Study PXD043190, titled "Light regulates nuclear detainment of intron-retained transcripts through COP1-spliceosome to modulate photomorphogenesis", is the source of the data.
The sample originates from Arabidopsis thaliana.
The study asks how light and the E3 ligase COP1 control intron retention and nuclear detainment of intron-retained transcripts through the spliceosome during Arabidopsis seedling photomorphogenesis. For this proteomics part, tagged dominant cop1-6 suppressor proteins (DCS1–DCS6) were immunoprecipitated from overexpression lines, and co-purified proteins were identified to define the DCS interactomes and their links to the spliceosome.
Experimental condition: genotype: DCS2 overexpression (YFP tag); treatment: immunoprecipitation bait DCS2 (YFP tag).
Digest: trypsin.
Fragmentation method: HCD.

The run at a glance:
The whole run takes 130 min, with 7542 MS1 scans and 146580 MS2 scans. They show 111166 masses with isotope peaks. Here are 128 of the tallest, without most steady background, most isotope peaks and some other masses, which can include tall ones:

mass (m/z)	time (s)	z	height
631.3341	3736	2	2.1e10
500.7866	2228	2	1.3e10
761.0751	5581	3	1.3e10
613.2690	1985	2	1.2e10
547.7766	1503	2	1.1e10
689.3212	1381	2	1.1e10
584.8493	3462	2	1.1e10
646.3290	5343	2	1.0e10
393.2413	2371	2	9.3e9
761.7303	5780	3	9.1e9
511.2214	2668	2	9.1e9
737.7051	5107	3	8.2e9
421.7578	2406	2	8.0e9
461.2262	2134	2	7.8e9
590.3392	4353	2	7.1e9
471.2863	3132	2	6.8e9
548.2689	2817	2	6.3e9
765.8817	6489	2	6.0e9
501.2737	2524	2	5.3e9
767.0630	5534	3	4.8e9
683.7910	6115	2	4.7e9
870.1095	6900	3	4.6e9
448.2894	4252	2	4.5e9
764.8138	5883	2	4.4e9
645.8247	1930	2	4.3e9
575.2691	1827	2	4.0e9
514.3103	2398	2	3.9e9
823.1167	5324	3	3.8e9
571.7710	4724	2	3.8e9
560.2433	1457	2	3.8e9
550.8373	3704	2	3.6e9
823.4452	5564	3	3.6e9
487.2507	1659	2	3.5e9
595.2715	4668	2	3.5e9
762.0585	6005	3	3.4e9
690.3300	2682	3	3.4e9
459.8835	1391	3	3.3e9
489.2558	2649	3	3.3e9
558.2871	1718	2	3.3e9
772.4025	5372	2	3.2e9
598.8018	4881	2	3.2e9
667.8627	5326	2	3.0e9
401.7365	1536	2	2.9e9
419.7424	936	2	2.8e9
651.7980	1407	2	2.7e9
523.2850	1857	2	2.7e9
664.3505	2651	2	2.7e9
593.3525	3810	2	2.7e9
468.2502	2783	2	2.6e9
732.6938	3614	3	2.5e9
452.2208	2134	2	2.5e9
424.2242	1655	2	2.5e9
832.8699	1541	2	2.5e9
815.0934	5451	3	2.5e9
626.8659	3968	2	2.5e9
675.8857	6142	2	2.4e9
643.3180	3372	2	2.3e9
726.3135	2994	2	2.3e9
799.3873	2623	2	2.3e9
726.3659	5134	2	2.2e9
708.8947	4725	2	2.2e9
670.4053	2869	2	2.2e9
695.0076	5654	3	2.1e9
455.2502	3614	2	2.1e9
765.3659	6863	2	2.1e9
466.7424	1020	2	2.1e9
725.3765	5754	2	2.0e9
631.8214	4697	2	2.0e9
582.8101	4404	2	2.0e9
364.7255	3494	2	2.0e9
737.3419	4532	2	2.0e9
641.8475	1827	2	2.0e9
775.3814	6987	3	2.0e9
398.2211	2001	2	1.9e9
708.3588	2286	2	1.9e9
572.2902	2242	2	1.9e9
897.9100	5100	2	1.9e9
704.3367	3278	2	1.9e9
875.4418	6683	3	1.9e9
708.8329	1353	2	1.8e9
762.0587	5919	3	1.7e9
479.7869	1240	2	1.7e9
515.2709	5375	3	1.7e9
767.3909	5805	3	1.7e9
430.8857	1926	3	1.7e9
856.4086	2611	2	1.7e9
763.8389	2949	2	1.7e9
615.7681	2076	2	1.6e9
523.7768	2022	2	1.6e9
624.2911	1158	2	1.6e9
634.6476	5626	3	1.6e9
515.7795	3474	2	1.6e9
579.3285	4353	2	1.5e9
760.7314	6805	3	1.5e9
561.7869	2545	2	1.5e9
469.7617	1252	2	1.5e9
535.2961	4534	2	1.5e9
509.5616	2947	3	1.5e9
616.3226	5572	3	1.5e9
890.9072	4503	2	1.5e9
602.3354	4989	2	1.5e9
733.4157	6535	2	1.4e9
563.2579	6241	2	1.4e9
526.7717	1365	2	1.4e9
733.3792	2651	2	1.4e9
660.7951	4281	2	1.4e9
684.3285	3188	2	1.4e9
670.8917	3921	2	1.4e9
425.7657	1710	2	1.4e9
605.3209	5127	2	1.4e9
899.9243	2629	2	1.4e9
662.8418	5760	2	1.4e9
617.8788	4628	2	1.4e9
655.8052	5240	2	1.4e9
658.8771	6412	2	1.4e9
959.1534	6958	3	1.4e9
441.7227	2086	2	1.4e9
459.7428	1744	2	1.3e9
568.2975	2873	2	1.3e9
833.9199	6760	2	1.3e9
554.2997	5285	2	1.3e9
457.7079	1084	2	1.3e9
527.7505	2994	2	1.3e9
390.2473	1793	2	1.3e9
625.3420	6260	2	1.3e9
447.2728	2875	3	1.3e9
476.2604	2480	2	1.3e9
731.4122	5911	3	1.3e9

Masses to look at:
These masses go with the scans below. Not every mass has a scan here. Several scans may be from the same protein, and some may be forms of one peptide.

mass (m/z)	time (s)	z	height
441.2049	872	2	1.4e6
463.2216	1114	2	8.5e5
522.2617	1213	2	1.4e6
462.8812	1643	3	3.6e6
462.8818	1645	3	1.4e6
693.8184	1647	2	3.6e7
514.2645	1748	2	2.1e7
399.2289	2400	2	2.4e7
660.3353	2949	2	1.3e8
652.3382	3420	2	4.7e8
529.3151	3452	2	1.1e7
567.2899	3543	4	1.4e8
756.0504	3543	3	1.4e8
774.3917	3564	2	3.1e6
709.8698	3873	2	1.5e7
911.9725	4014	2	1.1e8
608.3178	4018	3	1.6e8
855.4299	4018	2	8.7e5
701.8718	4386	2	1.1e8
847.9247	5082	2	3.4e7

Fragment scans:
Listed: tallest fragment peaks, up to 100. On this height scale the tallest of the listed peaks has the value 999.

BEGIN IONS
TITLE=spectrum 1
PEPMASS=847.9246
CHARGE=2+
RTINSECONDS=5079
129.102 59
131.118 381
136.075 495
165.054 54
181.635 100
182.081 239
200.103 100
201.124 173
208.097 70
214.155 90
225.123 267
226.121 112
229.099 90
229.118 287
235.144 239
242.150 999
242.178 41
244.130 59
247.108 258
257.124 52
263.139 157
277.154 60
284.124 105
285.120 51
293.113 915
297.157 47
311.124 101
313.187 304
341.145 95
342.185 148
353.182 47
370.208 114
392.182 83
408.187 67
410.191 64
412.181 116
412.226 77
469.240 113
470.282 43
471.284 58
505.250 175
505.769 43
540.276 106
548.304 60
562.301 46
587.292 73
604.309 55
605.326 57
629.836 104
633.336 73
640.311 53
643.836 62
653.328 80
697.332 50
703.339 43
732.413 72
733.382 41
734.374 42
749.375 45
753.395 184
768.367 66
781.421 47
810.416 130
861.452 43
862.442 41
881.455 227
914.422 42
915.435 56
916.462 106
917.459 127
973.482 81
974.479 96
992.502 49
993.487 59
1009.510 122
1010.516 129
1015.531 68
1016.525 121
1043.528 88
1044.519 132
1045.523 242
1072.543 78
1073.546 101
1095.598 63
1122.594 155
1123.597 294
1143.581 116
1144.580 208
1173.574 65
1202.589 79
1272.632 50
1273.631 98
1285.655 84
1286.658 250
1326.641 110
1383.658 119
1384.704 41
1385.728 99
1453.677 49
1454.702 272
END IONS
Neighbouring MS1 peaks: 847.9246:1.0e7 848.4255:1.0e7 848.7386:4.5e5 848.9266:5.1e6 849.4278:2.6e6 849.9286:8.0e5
Peaks accounted for:
182.081  y1 +Y
311.124  y2 +E
410.191  y3 +V
914.422  y7
242.150  b2 +IQ
313.187  b3 +A
370.208  b4 +G
653.328  b7 +PAD
781.421  b8 +K
1009.510  b10 +PM
1122.594  b11 +I
1285.655  b12 +Y
293.113  y2-H2O
392.182  y3-H2O
225.123  b2-NH3
353.182  b4-NH3
861.452  b9-NH3
214.155  a2
257.124  int QAG
284.124  int PAD
297.157  int AGPA
341.145  int GPAD
342.185  int PMI
470.282  int KPMI
505.250  int PMIY
640.311  int PADKPM
136.075  immonium Y
1010.516  b10 M+1
Suggested sequence: IQAGPADKPMIYVEY
Match probability: 99%
From: Heat shock 70 kDa protein 1 (HSP70-1, P22953)

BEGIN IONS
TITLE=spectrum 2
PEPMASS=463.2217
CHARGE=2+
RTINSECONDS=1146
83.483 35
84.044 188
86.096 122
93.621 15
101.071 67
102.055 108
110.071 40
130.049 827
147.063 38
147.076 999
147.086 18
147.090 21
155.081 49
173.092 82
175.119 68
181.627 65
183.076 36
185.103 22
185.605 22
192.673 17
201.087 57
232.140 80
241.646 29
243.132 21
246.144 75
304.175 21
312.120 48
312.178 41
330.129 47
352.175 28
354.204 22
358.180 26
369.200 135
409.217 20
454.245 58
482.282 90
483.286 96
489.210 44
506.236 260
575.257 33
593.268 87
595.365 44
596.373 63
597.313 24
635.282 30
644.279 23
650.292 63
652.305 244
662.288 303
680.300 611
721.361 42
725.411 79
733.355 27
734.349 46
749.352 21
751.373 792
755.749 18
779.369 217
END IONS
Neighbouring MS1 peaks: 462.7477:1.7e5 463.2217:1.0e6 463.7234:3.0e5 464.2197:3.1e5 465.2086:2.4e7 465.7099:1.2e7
Peaks accounted for:
147.076  y1 +Q
246.144  y2 +V
304.175  b2 +RF
506.236  b4 +SD
593.268  b5 +S
680.300  b6 +S
779.369  b7 +V
130.049  y1-NH3
489.210  b4-NH3
575.257  b5-H2O
662.288  b6-H2O
652.305  a6
751.373  a7
84.044  immonium Q-NH3
101.071  immonium Q
Suggested sequence: RFSDSSVQ
Match probability: 98%
From: Heat shock 70 kDa protein 1 (HSP70-1, P22953)

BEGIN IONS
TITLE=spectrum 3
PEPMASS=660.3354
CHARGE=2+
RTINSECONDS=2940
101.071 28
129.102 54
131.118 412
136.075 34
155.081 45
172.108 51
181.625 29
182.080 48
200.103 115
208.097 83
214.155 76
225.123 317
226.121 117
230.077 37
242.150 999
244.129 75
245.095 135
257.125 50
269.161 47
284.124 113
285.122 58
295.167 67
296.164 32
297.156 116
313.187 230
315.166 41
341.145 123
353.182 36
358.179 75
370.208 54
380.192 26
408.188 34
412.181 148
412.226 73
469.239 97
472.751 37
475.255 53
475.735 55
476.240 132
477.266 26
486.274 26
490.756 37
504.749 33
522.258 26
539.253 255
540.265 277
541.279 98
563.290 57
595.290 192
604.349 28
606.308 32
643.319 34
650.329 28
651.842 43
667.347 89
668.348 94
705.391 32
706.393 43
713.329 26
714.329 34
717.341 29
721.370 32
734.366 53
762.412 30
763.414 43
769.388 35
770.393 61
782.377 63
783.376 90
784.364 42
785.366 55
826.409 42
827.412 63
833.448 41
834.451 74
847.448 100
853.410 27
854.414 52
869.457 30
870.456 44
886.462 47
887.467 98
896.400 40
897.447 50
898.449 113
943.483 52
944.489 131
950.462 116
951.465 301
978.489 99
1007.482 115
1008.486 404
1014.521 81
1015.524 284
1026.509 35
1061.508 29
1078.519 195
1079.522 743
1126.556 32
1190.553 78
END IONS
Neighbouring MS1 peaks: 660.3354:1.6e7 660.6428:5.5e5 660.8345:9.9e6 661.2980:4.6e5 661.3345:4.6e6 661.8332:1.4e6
Relative to scan 1, the neutral mass is about 375.18 Da lighter. Recurring here: scan 1's b2, b3, b4 and y1. Shifted by that mass: that scan's y7 to 539.253 (y4 here).
Peaks accounted for:
182.080  y1 +Y
295.167  y2 +I
539.253  y4 +PM(ox)
667.347  y5 +K
782.377  y6 +D
853.410  y7 +A
950.462  y8 +P
475.735  y8^2
1007.482  y9 +G
1078.519  y10 +A
242.150  b2 +IQ
313.187  b3 +A
370.208  b4 +G
475.255  y4-CH4SO
886.462  y8-CH4SO
943.483  y9-CH4SO
1014.521  y10-CH4SO
225.123  b2-NH3
353.182  b4-NH3
763.414  b8-H2O
1008.486  b10-NH3
504.749  b10-NH3^2
214.155  a2
257.125  int QAG
284.124  int PAD
297.156  int AGPA
315.166  int ADK
341.145  int GPAD
358.179  int PM(ox)I
486.274  int KPM(ox)I
101.071  immonium Q
136.075  immonium Y
Suggested sequence: IQAGPADKPM(ox)IY
Match probability: 99%
From: Heat shock 70 kDa protein 1 (HSP70-1, P22953)

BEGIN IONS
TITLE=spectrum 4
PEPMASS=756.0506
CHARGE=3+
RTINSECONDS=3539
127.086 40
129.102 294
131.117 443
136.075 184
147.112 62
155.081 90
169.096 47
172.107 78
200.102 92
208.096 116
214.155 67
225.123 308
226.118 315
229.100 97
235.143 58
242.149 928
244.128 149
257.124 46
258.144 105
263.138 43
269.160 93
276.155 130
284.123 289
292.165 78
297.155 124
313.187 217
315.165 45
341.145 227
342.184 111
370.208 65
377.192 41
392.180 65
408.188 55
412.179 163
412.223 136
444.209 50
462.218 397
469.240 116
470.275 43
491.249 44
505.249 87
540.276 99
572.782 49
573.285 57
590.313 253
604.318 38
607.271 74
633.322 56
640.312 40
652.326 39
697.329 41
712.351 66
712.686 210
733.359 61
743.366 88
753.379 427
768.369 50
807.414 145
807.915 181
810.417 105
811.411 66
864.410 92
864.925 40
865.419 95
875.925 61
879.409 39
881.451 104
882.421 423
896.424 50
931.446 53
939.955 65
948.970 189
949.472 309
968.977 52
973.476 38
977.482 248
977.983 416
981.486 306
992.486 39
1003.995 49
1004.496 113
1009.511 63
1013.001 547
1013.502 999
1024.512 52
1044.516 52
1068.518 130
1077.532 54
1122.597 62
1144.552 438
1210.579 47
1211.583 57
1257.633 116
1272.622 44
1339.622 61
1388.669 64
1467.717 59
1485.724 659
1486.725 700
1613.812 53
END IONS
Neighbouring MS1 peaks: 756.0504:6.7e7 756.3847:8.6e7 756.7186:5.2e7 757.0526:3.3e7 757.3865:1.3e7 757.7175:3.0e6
Compared with scan 1, this peptide measures about 571.30 Da heavier. Shared peaks include that scan's b2, b3, b4, b10 and b11. Moved by the same mass: scan 1's y1 to 753.379 (y6 here), y2 to 882.421 (y7 here), y3 to 981.486 (y8 here), y7 to 1485.724 (y12 here).
Peaks accounted for:
147.112  y1 +K
276.155  y2 +E
462.218  y4 +GE
590.313  y5 +K
753.379  y6 +Y
377.192  y6^2
882.421  y7 +E
981.486  y8 +V
491.249  y8^2
1144.552  y9 +Y
572.782  y9^2
1257.633  y10 +I
1388.669  y11 +M
1485.724  y12 +P
743.366  y12^2
1613.812  y13 +K
807.414  y13^2
864.925  y14^2 +D
948.970  y16^2 +PA
977.482  y17^2 +G
1013.001  y18^2 +A
242.149  b2 +IQ
313.187  b3 +A
370.208  b4 +G
1009.511  b10
1122.597  b11 +I
129.102  y1-H2O
258.144  y2-H2O
444.209  y4-H2O
573.285  y5-NH3
864.410  y7-H2O
1467.717  y12-H2O
968.977  y17-NH3^2
1003.995  y18-H2O^2
1004.496  y18-NH3^2
1068.518  y19-NH3^2
225.123  b2-NH3
992.486  b10-NH3
214.155  a2
127.086  int GP-CO
155.081  int GP
169.096  int PA
172.107  int QA-CO
200.102  int QA
226.118  int AGP
229.100  int PM
235.143  int YV-CO
244.128  int DK
257.124  int QAG
263.138  int YV
284.123  int PAD
292.165  int YK
297.155  int AGPA
315.165  int ADK
341.145  int GPAD
342.184  int PMI
392.180  int YVE
470.275  int KPMI
505.249  int PMIY
604.318  int PMIYV
640.312  int PADKPM
733.359  int PMIYVE
136.075  immonium Y
807.915  y13^2 M+1
865.419  y7-H2O M+1
949.472  y16^2 M+1
977.983  y17^2 M+1
1013.502  y18^2 M+1
1486.725  y12 M+1
Suggested sequence: IQAGPADKPMIYVEYKGEEK
Match probability: 99%
From: Heat shock 70 kDa protein 1 (HSP70-1, P22953)

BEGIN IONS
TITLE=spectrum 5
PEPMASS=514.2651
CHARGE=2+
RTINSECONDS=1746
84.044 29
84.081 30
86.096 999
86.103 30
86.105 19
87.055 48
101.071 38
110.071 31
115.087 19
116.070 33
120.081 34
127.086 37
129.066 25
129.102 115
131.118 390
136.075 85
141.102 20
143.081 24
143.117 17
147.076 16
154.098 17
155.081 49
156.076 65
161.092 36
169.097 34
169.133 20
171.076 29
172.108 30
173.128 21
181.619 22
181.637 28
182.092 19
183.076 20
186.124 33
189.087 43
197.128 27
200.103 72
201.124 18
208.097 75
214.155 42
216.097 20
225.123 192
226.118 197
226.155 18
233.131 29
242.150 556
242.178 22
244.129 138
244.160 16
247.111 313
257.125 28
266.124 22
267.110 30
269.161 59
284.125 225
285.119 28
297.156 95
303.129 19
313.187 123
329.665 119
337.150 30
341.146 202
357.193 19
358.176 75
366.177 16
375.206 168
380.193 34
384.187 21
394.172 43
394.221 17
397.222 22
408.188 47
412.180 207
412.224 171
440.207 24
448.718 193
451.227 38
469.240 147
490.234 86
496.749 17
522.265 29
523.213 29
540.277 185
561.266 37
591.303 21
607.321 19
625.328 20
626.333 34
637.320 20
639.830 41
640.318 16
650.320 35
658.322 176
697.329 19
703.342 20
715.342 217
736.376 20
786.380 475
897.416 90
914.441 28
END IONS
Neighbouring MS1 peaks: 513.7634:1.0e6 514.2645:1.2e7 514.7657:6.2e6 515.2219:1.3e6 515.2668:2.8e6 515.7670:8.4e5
Compared with scan 1, this peptide measures about 667.32 Da lighter. The peaks in common include scan 1's b2 and b3. Shifted by that mass: that scan's y7 to 247.111 (y2 here).
Peaks accounted for:
247.111  y2 +PM
375.206  y3 +K
490.234  y4 +D
561.266  y5 +A
658.322  y6 +P
329.665  y6^2
715.342  y7 +G
358.176  y7^2
786.380  y8 +A
914.441  y9 +Q
242.150  b2 +IQ
313.187  b3 +A
357.193  y3-H2O
640.318  y6-H2O
697.329  y7-H2O
897.416  y9-NH3
448.718  y9-H2O^2
225.123  b2-NH3
214.155  a2
127.086  int GP-CO
129.066  int AG
141.102  int PA-CO
155.081  int GP
169.097  int PA
172.108  int QA-CO
200.103  int QA
226.118  int AGP
226.155  int KP
244.129  int DK
257.125  int QAG
284.125  int PAD
297.156  int AGPA
341.146  int GPAD
84.044  immonium Q-NH3
84.081  immonium K-NH3
86.096  immonium L/I
101.071  immonium Q
Suggested sequence: IQAGPADKPM
Match probability: 99%
From: Heat shock 70 kDa protein 1 (HSP70-1, P22953)

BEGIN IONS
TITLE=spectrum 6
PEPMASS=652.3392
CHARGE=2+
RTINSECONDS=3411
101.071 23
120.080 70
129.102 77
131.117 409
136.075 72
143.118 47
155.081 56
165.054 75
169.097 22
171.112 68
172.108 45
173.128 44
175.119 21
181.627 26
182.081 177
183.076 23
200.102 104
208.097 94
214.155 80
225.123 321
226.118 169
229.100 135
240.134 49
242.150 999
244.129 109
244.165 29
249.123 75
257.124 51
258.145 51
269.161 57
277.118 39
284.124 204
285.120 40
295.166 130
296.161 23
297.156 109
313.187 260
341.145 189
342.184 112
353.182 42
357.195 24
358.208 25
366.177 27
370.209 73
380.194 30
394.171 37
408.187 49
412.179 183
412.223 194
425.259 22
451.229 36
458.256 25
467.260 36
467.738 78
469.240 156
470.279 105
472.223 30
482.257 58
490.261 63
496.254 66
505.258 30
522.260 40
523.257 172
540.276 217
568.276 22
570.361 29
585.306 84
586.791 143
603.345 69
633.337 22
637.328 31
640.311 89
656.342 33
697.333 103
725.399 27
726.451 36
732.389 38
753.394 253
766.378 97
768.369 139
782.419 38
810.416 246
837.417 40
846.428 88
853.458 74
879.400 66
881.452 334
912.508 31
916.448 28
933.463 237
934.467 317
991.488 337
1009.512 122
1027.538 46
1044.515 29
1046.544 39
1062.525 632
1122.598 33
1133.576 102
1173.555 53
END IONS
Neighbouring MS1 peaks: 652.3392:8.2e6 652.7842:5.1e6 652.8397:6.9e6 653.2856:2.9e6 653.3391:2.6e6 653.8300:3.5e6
Against scan 3, the neutral mass is about 15.99 Da lighter. Recurring here: that scan's b2, b3, b4, y1 and y2. Moved by the same mass, divided by the ion's charge: scan 3's y4 to 523.257, y6 to 766.378, y7 to 837.417, y8 to 934.467, y8^2 to 467.738.
Peaks accounted for:
182.081  y1 +Y
295.166  y2 +I
523.257  y4 +PM
766.378  y6 +DK
837.417  y7 +A
934.467  y8 +P
467.738  y8^2
991.488  y9 +G
496.254  y9^2
1062.525  y10 +A
242.150  b2 +IQ
313.187  b3 +A
370.209  b4 +G
467.260  b5 +P
1009.512  b10
505.258  b10^2
1122.598  b11 +I
916.448  y8-H2O
1044.515  y10-H2O
1173.555  y11-NH3
586.791  y11-H2O^2
225.123  b2-NH3
296.161  b3-NH3
353.182  b4-NH3
214.155  a2
155.081  int GP
169.097  int PA
172.108  int QA-CO
200.102  int QA
226.118  int AGP
229.100  int PM
244.129  int DK
257.124  int QAG
284.124  int PAD
297.156  int AGPA
341.145  int GPAD
342.184  int PMI
357.195  int KPM
470.279  int KPMI
472.223  int DKPM
640.311  int PADKPM
101.071  immonium Q
136.075  immonium Y
Suggested sequence: IQAGPADKPMIY
Match probability: 99%
From: Heat shock 70 kDa protein 1 (HSP70-1, P22953)

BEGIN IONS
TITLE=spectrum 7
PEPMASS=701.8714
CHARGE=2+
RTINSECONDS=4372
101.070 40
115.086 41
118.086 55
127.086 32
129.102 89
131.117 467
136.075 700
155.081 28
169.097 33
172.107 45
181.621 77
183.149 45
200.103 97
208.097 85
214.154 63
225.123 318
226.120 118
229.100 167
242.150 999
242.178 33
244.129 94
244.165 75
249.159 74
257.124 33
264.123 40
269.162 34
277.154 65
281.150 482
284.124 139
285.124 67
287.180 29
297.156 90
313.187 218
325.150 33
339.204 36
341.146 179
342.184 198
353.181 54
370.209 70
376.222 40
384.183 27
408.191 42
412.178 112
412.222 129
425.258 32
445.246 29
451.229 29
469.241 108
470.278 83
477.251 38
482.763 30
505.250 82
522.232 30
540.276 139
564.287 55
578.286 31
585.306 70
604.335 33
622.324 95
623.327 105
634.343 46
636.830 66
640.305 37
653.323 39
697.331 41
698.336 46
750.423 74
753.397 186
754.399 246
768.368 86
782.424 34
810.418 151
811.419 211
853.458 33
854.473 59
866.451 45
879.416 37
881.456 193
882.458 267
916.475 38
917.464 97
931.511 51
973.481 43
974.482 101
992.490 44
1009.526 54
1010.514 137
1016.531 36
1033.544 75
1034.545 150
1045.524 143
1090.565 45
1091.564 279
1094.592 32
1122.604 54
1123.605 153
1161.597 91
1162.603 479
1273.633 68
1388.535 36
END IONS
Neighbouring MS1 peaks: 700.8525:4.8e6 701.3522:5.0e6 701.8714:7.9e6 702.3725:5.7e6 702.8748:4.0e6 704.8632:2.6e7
Relative to scan 6, the neutral mass is about 99.06 Da heavier. The peaks in common include that scan's b2, b3, b4, b10 and b11. Shifted by that mass: that scan's y1 to 281.150 (y2 here), y4 to 622.324 (y5 here), y8 to 1033.544 (y9 here), y9 to 1090.565 (y10 here), y10 to 1161.597 (y11 here).
Peaks accounted for:
118.086  y1 +V
281.150  y2 +Y
622.324  y5 +PMI
750.423  y6 +K
1033.544  y9 +PAD
1090.565  y10 +G
1161.597  y11 +A
242.150  b2 +IQ
313.187  b3 +A
370.209  b4 +G
653.323  b7 +PAD
1009.526  b10 +KPM
1122.604  b11 +I
376.222  y3-H2O
225.123  b2-NH3
353.181  b4-NH3
992.490  b10-NH3
214.154  a2
226.120  int AGP
257.124  int QAG
284.124  int PAD
297.156  int AGPA
341.146  int GPAD
342.184  int PMI
412.222  int PADK
470.278  int KPMI
505.250  int PMIY
101.070  immonium Q
136.075  immonium Y
Suggested sequence: IQAGPADKPMIYV
Match probability: 99%
From: Heat shock 70 kDa protein 1 (HSP70-1, P22953)

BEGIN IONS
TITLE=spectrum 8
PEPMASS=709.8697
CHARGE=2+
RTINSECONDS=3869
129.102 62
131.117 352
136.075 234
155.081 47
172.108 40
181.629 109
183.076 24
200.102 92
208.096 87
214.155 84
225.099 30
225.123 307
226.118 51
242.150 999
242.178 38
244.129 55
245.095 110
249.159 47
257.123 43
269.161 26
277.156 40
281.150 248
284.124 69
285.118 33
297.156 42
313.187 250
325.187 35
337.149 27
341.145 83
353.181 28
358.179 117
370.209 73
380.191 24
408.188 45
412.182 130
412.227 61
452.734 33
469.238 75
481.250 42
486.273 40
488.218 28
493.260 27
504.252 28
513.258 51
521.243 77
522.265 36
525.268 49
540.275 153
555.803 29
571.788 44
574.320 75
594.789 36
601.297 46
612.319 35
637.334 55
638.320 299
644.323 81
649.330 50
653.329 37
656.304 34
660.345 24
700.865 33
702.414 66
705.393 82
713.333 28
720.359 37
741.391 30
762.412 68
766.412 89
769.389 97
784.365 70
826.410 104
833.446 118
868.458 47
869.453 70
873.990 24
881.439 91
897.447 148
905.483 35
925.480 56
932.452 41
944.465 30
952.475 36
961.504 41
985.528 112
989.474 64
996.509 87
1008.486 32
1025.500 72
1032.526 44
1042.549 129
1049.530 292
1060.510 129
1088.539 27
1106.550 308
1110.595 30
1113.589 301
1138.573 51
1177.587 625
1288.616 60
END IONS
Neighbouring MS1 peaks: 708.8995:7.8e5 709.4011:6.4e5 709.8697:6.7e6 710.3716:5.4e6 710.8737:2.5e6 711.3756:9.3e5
Against scan 7, this peptide measures about 16.00 Da heavier. The peaks in common include scan 7's b2, b3, b4, b7 and y2. Shifted by that mass: scan 7's b10 to 1025.500, y5 to 638.320, y6 to 766.412, y9 to 1049.530, y10 to 1106.550.
Peaks accounted for:
281.150  y2 +YV
638.320  y5 +PM(ox)I
766.412  y6 +K
881.439  y7 +D
952.475  y8 +A
1049.530  y9 +P
525.268  y9^2
1106.550  y10 +G
1177.587  y11 +A
242.150  b2 +IQ
313.187  b3 +A
370.209  b4 +G
653.329  b7 +PAD
1025.500  b10 +KPM(ox)
513.258  b10^2
1138.573  b11 +I
574.320  y5-CH4SO
702.414  y6-CH4SO
985.528  y9-CH4SO
1042.549  y10-CH4SO
1088.539  y10-H2O
1113.589  y11-CH4SO
1288.616  y12-NH3
644.323  y12-H2O^2
225.123  b2-NH3
353.181  b4-NH3
961.504  b10-CH4SO
1008.486  b10-NH3
504.252  b10-H2O^2
214.155  a2
1110.595  a11
700.865  parent-H2O^2
155.081  int GP
172.108  int QA-CO
200.102  int QA
226.118  int AGP
244.129  int DK
245.095  int PM(ox)
249.159  int IY-CO
257.123  int QAG
277.156  int IY
284.124  int PAD
297.156  int AGPA
341.145  int GPAD
358.179  int PM(ox)I
486.273  int KPM(ox)I
488.218  int DKPM(ox)
521.243  int PM(ox)IY
656.304  int PADKPM(ox)
136.075  immonium Y
Suggested sequence: IQAGPADKPM(ox)IYV
Match probability: 99%
From: Heat shock 70 kDa protein 1 (HSP70-1, P22953)

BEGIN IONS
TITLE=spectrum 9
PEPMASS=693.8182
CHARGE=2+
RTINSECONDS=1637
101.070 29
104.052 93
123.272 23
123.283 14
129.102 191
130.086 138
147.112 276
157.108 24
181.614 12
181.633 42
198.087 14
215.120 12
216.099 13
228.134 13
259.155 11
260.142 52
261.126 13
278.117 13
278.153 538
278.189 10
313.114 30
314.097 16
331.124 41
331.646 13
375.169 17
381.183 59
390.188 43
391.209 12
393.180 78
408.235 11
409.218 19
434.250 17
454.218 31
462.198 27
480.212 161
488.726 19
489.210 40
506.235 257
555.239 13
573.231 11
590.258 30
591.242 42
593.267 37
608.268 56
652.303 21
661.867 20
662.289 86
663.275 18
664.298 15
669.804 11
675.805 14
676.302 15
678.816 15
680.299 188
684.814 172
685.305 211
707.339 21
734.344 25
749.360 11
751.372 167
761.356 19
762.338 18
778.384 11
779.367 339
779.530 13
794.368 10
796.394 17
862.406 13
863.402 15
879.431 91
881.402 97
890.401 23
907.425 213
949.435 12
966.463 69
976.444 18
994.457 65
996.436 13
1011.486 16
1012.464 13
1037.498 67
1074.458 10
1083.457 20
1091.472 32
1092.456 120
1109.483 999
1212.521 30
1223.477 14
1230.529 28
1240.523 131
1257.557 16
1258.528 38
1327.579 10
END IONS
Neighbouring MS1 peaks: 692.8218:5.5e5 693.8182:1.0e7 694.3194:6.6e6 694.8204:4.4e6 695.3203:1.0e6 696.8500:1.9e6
Relative to scan 2, the neutral mass is about 461.19 Da heavier. Shared peaks include scan 2's b4, b5, b6 and b7. Moved by the same mass: that scan's y1 to 608.268 (y5 here), y2 to 707.339 (y6 here).
Peaks accounted for:
147.112  y1 +K
278.153  y2 +M
393.180  y3 +D
480.212  y4 +S
608.268  y5 +Q
707.339  y6 +V
794.368  y7 +S
881.402  y8 +S
996.436  y9 +D
1083.457  y10 +S
1230.529  y11 +F
391.209  b3 +RFS
506.235  b4 +D
593.267  b5 +S
680.299  b6 +S
779.367  b7 +V
390.188  b7^2
907.425  b8 +Q
454.218  b8^2
994.457  b9 +S
1109.483  b10 +D
1240.523  b11 +M
129.102  y1-H2O
130.086  y1-NH3
260.142  y2-H2O
261.126  y2-NH3
375.169  y3-H2O
462.198  y4-H2O
590.258  y5-H2O
591.242  y5-NH3
1212.521  y11-H2O
489.210  b4-NH3
662.289  b6-H2O
663.275  b6-NH3
331.646  b6-H2O^2
761.356  b7-H2O
762.338  b7-NH3
381.183  b7-H2O^2
890.401  b8-NH3
976.444  b9-H2O
488.726  b9-H2O^2
1091.472  b10-H2O
1092.456  b10-NH3
652.303  a6
751.372  a7
879.431  a8
966.463  a9
684.814  parent-H2O^2
685.305  parent-NH3^2
198.087  int QS-H2O
216.099  int QS
228.134  int VQ
313.114  int QSD-H2O
331.124  int QSD
101.070  immonium Q
104.052  immonium M
Suggested sequence: RFSDSSVQSDMK
Match probability: 99%
From: Heat shock 70 kDa protein 1 (HSP70-1, P22953)

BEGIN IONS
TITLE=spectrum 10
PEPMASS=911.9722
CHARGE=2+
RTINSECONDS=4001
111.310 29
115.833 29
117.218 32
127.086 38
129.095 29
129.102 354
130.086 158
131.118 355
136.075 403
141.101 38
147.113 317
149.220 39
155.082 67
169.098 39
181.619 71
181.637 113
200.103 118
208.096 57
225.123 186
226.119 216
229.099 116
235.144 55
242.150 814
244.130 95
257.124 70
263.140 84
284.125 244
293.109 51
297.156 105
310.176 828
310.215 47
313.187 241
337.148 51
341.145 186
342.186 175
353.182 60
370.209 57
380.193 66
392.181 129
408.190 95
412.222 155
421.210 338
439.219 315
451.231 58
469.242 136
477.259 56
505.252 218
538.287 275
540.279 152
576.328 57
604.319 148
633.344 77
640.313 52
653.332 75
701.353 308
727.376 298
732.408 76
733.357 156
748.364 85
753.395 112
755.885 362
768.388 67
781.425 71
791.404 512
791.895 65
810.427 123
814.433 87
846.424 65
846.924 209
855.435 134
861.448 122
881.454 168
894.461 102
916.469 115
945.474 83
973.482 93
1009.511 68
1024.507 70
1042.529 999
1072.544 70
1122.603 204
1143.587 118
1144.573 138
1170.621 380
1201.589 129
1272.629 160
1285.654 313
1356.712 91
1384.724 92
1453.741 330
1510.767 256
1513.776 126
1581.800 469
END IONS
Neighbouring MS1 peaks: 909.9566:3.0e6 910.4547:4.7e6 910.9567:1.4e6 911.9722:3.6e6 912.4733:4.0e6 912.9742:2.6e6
Relative to scan 1, the neutral mass is about 128.10 Da heavier. Shared peaks include scan 1's b2, b3, b4, b7, b8, b10, b11 and b12. Moved by the same mass: that scan's y1 to 310.176 (y2 here), y2 to 439.219 (y3 here), y3 to 538.287 (y4 here), y7 to 1042.529 (y8 here).
Peaks accounted for:
147.113  y1 +K
310.176  y2 +Y
439.219  y3 +E
538.287  y4 +V
701.353  y5 +Y
814.433  y6 +I
945.474  y7 +M
1042.529  y8 +P
1170.621  y9 +K
1453.741  y12 +PAD
727.376  y12^2
1510.767  y13 +G
755.885  y13^2
1581.800  y14 +A
791.404  y14^2
855.435  y15^2 +Q
242.150  b2 +IQ
313.187  b3 +A
370.209  b4 +G
653.332  b7 +PAD
781.425  b8 +K
1009.511  b10 +PM
1122.603  b11 +I
1285.654  b12 +Y
1384.724  b13 +V
1513.776  b14 +E
129.102  y1-H2O
130.086  y1-NH3
421.210  y3-H2O
1024.507  y8-H2O
846.424  y15-H2O^2
846.924  y15-NH3^2
225.123  b2-NH3
353.182  b4-NH3
861.448  b9-NH3
127.086  int GP-CO
141.101  int PA-CO
155.082  int GP
169.098  int PA
200.103  int QA
226.119  int AGP
229.099  int PM
235.144  int YV-CO
244.130  int DK
257.124  int QAG
263.140  int YV
284.125  int PAD
297.156  int AGPA
341.145  int GPAD
342.186  int PMI
392.181  int YVE
412.222  int PADK
505.252  int PMIY
604.319  int PMIYV
640.313  int PADKPM
733.357  int PMIYVE
136.075  immonium Y
Suggested sequence: IQAGPADKPMIYVEYK
Match probability: 99%
From: Heat shock 70 kDa protein 1 (HSP70-1, P22953)

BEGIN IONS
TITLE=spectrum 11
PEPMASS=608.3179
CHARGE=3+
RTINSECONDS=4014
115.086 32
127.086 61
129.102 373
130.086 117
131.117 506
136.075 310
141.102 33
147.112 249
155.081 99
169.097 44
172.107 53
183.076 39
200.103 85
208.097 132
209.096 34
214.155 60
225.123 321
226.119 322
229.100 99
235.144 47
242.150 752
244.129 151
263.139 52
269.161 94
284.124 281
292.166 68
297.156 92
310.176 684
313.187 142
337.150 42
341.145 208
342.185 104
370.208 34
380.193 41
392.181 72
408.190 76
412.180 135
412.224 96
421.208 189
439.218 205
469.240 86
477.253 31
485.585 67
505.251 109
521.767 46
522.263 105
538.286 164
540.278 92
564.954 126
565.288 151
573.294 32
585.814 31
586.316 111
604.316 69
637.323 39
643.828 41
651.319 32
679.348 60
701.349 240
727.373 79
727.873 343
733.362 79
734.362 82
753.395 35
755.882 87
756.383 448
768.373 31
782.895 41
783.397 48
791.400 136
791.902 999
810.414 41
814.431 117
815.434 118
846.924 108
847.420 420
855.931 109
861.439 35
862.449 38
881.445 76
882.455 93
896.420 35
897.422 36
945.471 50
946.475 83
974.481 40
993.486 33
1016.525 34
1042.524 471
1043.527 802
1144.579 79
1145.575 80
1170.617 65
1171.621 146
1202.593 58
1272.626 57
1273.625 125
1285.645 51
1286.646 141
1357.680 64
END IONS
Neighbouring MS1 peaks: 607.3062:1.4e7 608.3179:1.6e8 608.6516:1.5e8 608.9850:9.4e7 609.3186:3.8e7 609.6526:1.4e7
Same neutral mass as scan 10, in a different charge state and at about the same time. Shared peaks include that scan's y5, y6, y7, y8, y9, y12^2, y13^2 and y14^2.
Peaks accounted for:
147.112  y1 +K
310.176  y2 +Y
439.218  y3 +E
538.286  y4 +V
701.349  y5 +Y
814.431  y6 +I
945.471  y7 +M
1042.524  y8 +P
521.767  y8^2
1170.617  y9 +K
585.814  y9^2
727.373  y12^2 +PAD
755.882  y13^2 +G
791.400  y14^2 +A
242.150  b2 +IQ
313.187  b3 +A
370.208  b4 +G
129.102  y1-H2O
130.086  y1-NH3
292.166  y2-H2O
421.208  y3-H2O
846.924  y15-NH3^2
225.123  b2-NH3
861.439  b9-NH3
214.155  a2
226.119  int AGP
284.124  int PAD
297.156  int AGPA
341.145  int GPAD
342.185  int PMI
392.181  int YVE
505.251  int PMIY
604.316  int PMIYV
733.362  int PMIYVE
136.075  immonium Y
815.434  y6 M+1
862.449  b9-NH3 M+1
Suggested sequence: IQAGPADKPMIYVEYK
Match probability: 99%
From: Heat shock 70 kDa protein 1 (HSP70-1, P22953)

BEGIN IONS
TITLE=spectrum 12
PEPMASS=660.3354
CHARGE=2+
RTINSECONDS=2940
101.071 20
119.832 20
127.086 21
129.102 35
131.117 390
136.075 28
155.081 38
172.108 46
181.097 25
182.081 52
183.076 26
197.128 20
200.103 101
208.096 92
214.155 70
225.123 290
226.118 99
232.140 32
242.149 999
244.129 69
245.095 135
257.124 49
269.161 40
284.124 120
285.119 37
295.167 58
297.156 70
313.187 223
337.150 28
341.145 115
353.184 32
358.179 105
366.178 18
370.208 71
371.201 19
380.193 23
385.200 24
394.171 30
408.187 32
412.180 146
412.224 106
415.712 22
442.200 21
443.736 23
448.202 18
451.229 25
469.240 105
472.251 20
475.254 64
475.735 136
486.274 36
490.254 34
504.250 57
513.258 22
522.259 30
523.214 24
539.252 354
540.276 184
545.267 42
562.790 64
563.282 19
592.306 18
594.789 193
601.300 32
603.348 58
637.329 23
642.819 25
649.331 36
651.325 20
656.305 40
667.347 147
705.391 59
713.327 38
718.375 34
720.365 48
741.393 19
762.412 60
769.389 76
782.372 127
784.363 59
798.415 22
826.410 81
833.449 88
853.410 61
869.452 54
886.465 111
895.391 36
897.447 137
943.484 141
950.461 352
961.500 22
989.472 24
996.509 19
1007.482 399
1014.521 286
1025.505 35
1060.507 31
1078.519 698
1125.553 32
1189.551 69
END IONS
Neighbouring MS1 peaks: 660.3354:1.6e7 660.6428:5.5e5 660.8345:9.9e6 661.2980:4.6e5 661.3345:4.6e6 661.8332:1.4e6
The same precursor as scan 3 and at about the same time. Recurring here: scan 3's y4, y5, y6, y7, y8, y8^2, y9 and y10.
Peaks accounted for:
182.081  y1 +Y
295.167  y2 +I
442.200  y3 +M(ox)
539.252  y4 +P
667.347  y5 +K
782.372  y6 +D
853.410  y7 +A
950.461  y8 +P
475.735  y8^2
1007.482  y9 +G
504.250  y9^2
1078.519  y10 +A
242.149  b2 +IQ
313.187  b3 +A
370.208  b4 +G
1025.505  b10
513.258  b10^2
475.254  y4-CH4SO
603.348  y5-CH4SO
718.375  y6-CH4SO
886.465  y8-CH4SO
443.736  y8-CH4SO^2
943.484  y9-CH4SO
989.472  y9-H2O
1014.521  y10-CH4SO
1060.507  y10-H2O
1189.551  y11-NH3
594.789  y11-H2O^2
225.123  b2-NH3
353.184  b4-NH3
214.155  a2
651.325  parent-H2O^2
127.086  int GP-CO
155.081  int GP
172.108  int QA-CO
200.103  int QA
226.118  int AGP
244.129  int DK
245.095  int PM(ox)
257.124  int QAG
284.124  int PAD
297.156  int AGPA
341.145  int GPAD
358.179  int PM(ox)I
486.274  int KPM(ox)I
656.305  int PADKPM(ox)
101.071  immonium Q
136.075  immonium Y
Suggested sequence: IQAGPADKPM(ox)IY
Match probability: 99%
From: Heat shock 70 kDa protein 1 (HSP70-1, P22953)

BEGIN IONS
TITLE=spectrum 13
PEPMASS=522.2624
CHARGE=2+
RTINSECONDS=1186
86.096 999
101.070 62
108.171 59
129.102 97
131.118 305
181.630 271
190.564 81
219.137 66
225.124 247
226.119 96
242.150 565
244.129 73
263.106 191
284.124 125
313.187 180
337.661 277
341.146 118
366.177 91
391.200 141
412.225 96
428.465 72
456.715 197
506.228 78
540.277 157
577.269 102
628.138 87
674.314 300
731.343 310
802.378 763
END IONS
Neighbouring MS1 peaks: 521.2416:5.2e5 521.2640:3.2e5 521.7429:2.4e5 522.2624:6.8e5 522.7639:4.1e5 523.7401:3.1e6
Against scan 5, this peptide measures about 15.99 Da heavier. Recurring here: that scan's b2 and b3. Moved by the same mass: scan 5's y2 to 263.106, y3 to 391.200, y4 to 506.228, y5 to 577.269, y6 to 674.314.
Peaks accounted for:
263.106  y2 +PM(ox)
391.200  y3 +K
506.228  y4 +D
577.269  y5 +A
674.314  y6 +P
337.661  y6^2
731.343  y7 +G
366.177  y7^2
802.378  y8 +A
242.150  b2 +IQ
313.187  b3 +A
456.715  y9-H2O^2
225.124  b2-NH3
226.119  int AGP
244.129  int DK
284.124  int PAD
341.146  int GPAD
86.096  immonium L/I
101.070  immonium Q
Suggested sequence: IQAGPADKPM(ox)
Match probability: 99%
From: Heat shock 70 kDa protein 1 (HSP70-1, P22953)

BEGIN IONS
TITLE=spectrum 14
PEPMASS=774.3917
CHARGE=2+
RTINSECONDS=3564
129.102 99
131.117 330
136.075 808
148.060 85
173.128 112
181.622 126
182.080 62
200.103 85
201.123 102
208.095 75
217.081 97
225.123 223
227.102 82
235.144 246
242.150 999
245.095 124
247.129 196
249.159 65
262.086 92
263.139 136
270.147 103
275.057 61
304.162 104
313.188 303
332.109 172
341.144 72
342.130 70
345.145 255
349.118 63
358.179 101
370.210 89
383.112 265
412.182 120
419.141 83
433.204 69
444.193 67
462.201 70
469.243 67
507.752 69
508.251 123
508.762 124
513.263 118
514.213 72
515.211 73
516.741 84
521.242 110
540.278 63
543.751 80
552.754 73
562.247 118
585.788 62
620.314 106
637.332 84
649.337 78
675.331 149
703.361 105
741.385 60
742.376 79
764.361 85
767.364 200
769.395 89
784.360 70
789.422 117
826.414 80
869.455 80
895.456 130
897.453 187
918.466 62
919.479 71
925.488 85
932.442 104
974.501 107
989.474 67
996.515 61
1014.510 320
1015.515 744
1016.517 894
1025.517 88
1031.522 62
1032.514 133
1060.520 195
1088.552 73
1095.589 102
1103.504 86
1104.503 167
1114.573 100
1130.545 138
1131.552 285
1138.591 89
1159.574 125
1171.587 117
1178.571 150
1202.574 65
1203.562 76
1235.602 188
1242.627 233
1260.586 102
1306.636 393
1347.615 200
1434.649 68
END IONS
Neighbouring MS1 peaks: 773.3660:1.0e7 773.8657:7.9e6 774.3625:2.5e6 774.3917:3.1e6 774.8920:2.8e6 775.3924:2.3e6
Compared with scan 8, the neutral mass is about 129.04 Da heavier. Recurring here: that scan's b2, b3, b4, b10, b10^2 and b11. Moved by the same mass: that scan's y5 to 767.364 (y6 here), y6 to 895.456 (y7 here), y9 to 1178.571 (y10 here), y10 to 1235.602 (y11 here), y11 to 1306.636 (y12 here).
Peaks accounted for:
148.060  y1 +E
247.129  y2 +V
767.364  y6
895.456  y7 +K
1178.571  y10 +PAD
1235.602  y11 +G
1306.636  y12 +A
242.150  b2 +IQ
313.188  b3 +A
370.210  b4 +G
1025.517  b10
513.263  b10^2
1138.591  b11 +I
1114.573  y10-CH4SO
225.123  b2-NH3
341.144  int GPAD
358.179  int PM(ox)I
521.242  int PM(ox)IY
620.314  int PM(ox)IYV
136.075  immonium Y
Suggested sequence: IQAGPADKPM(ox)IYVE
Match probability: 99%
From: Heat shock 70 kDa protein 1 (HSP70-1, P22953)

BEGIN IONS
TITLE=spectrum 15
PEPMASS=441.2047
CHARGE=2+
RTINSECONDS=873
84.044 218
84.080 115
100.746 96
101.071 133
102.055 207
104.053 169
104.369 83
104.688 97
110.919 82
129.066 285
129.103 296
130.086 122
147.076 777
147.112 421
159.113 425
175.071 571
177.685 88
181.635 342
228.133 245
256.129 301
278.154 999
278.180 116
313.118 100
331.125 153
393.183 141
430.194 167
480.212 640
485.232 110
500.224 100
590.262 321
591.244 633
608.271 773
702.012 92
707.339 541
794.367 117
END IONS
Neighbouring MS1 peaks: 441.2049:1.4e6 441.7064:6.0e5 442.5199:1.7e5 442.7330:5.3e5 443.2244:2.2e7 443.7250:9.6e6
Relative to scan 9, this peptide measures about 505.23 Da lighter. Recurring here: that scan's y1, y2, y3, y4, y5, y6 and y7. Moved by the same mass: that scan's b6 to 175.071 (b2 here).
Peaks accounted for:
147.112  y1 +K
278.154  y2 +M
393.183  y3 +D
480.212  y4 +S
608.271  y5 +Q
707.339  y6 +V
794.367  y7 +S
175.071  b2 +SS
129.103  y1-H2O
130.086  y1-NH3
590.262  y5-H2O
591.244  y5-NH3
256.129  b3-H2O
147.076  a2
228.133  int VQ
331.125  int QSD
430.194  int VQSD
84.044  immonium Q-NH3
84.080  immonium K-NH3
101.071  immonium Q
104.053  immonium M
Suggested sequence: SSVQSDMK
Match probability: 99%
From: Heat shock 70 kDa protein 1 (HSP70-1, P22953)

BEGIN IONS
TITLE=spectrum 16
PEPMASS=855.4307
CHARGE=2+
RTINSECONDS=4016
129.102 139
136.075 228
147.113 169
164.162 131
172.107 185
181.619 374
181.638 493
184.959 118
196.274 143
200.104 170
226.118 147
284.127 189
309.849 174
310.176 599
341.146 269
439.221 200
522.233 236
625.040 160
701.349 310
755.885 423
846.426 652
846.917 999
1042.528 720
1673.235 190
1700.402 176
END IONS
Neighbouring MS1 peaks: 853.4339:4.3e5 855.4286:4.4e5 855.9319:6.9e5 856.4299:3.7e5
Relative to scan 10, the neutral mass is about 113.08 Da lighter. Shared peaks include that scan's y1, y2, y3, y5, y8 and y13^2. Moved by the same mass: that scan's b3 to 200.104 (b2 here).
Peaks accounted for:
147.113  y1 +K
310.176  y2 +Y
439.221  y3 +E
701.349  y5 +YV
1042.528  y8 +PMI
755.885  y13^2
200.104  b2 +QA
129.102  y1-H2O
522.233  b6-H2O
172.107  a2
846.426  parent-H2O^2
846.917  parent-NH3^2
226.118  int AGP
341.146  int GPAD
136.075  immonium Y
Suggested sequence: QAGPADKPMIYVEYK
Match probability: 90%
From: Heat shock 70 kDa protein 1 (HSP70-1, P22953)

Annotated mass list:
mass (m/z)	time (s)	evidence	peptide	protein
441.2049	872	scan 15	SSVQSDMK	HSP70-1
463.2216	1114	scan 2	RFSDSSVQ	HSP70-1
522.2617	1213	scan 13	IQAGPADKPM(ox)	HSP70-1
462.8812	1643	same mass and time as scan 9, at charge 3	RFSDSSVQSDMK	HSP70-1
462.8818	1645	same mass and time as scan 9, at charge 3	RFSDSSVQSDMK	HSP70-1
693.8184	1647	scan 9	RFSDSSVQSDMK	HSP70-1
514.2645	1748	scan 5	IQAGPADKPM	HSP70-1
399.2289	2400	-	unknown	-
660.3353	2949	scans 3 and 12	IQAGPADKPM(ox)IY	HSP70-1
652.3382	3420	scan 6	IQAGPADKPMIY	HSP70-1
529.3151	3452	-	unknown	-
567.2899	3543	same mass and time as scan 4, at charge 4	IQAGPADKPMIYVEYKGEEK	HSP70-1
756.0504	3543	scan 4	IQAGPADKPMIYVEYKGEEK	HSP70-1
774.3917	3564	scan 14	IQAGPADKPM(ox)IYVE	HSP70-1
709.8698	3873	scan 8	IQAGPADKPM(ox)IYV	HSP70-1
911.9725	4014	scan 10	IQAGPADKPMIYVEYK	HSP70-1
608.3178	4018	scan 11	IQAGPADKPMIYVEYK	HSP70-1
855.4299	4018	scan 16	QAGPADKPMIYVEYK	HSP70-1
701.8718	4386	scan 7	IQAGPADKPMIYV	HSP70-1
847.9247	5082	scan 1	IQAGPADKPMIYVEY	HSP70-1

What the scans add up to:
- Scans 1, 2, 3, 4, 5, 6, 7, 8, 9, 10, 11, 12, 13, 14, 15 and 16: 11 peptides of Heat shock 70 kDa protein 1 (HSP70-1, P22953). These scans cover residues 80-91 and 97-116 of its 651 residues.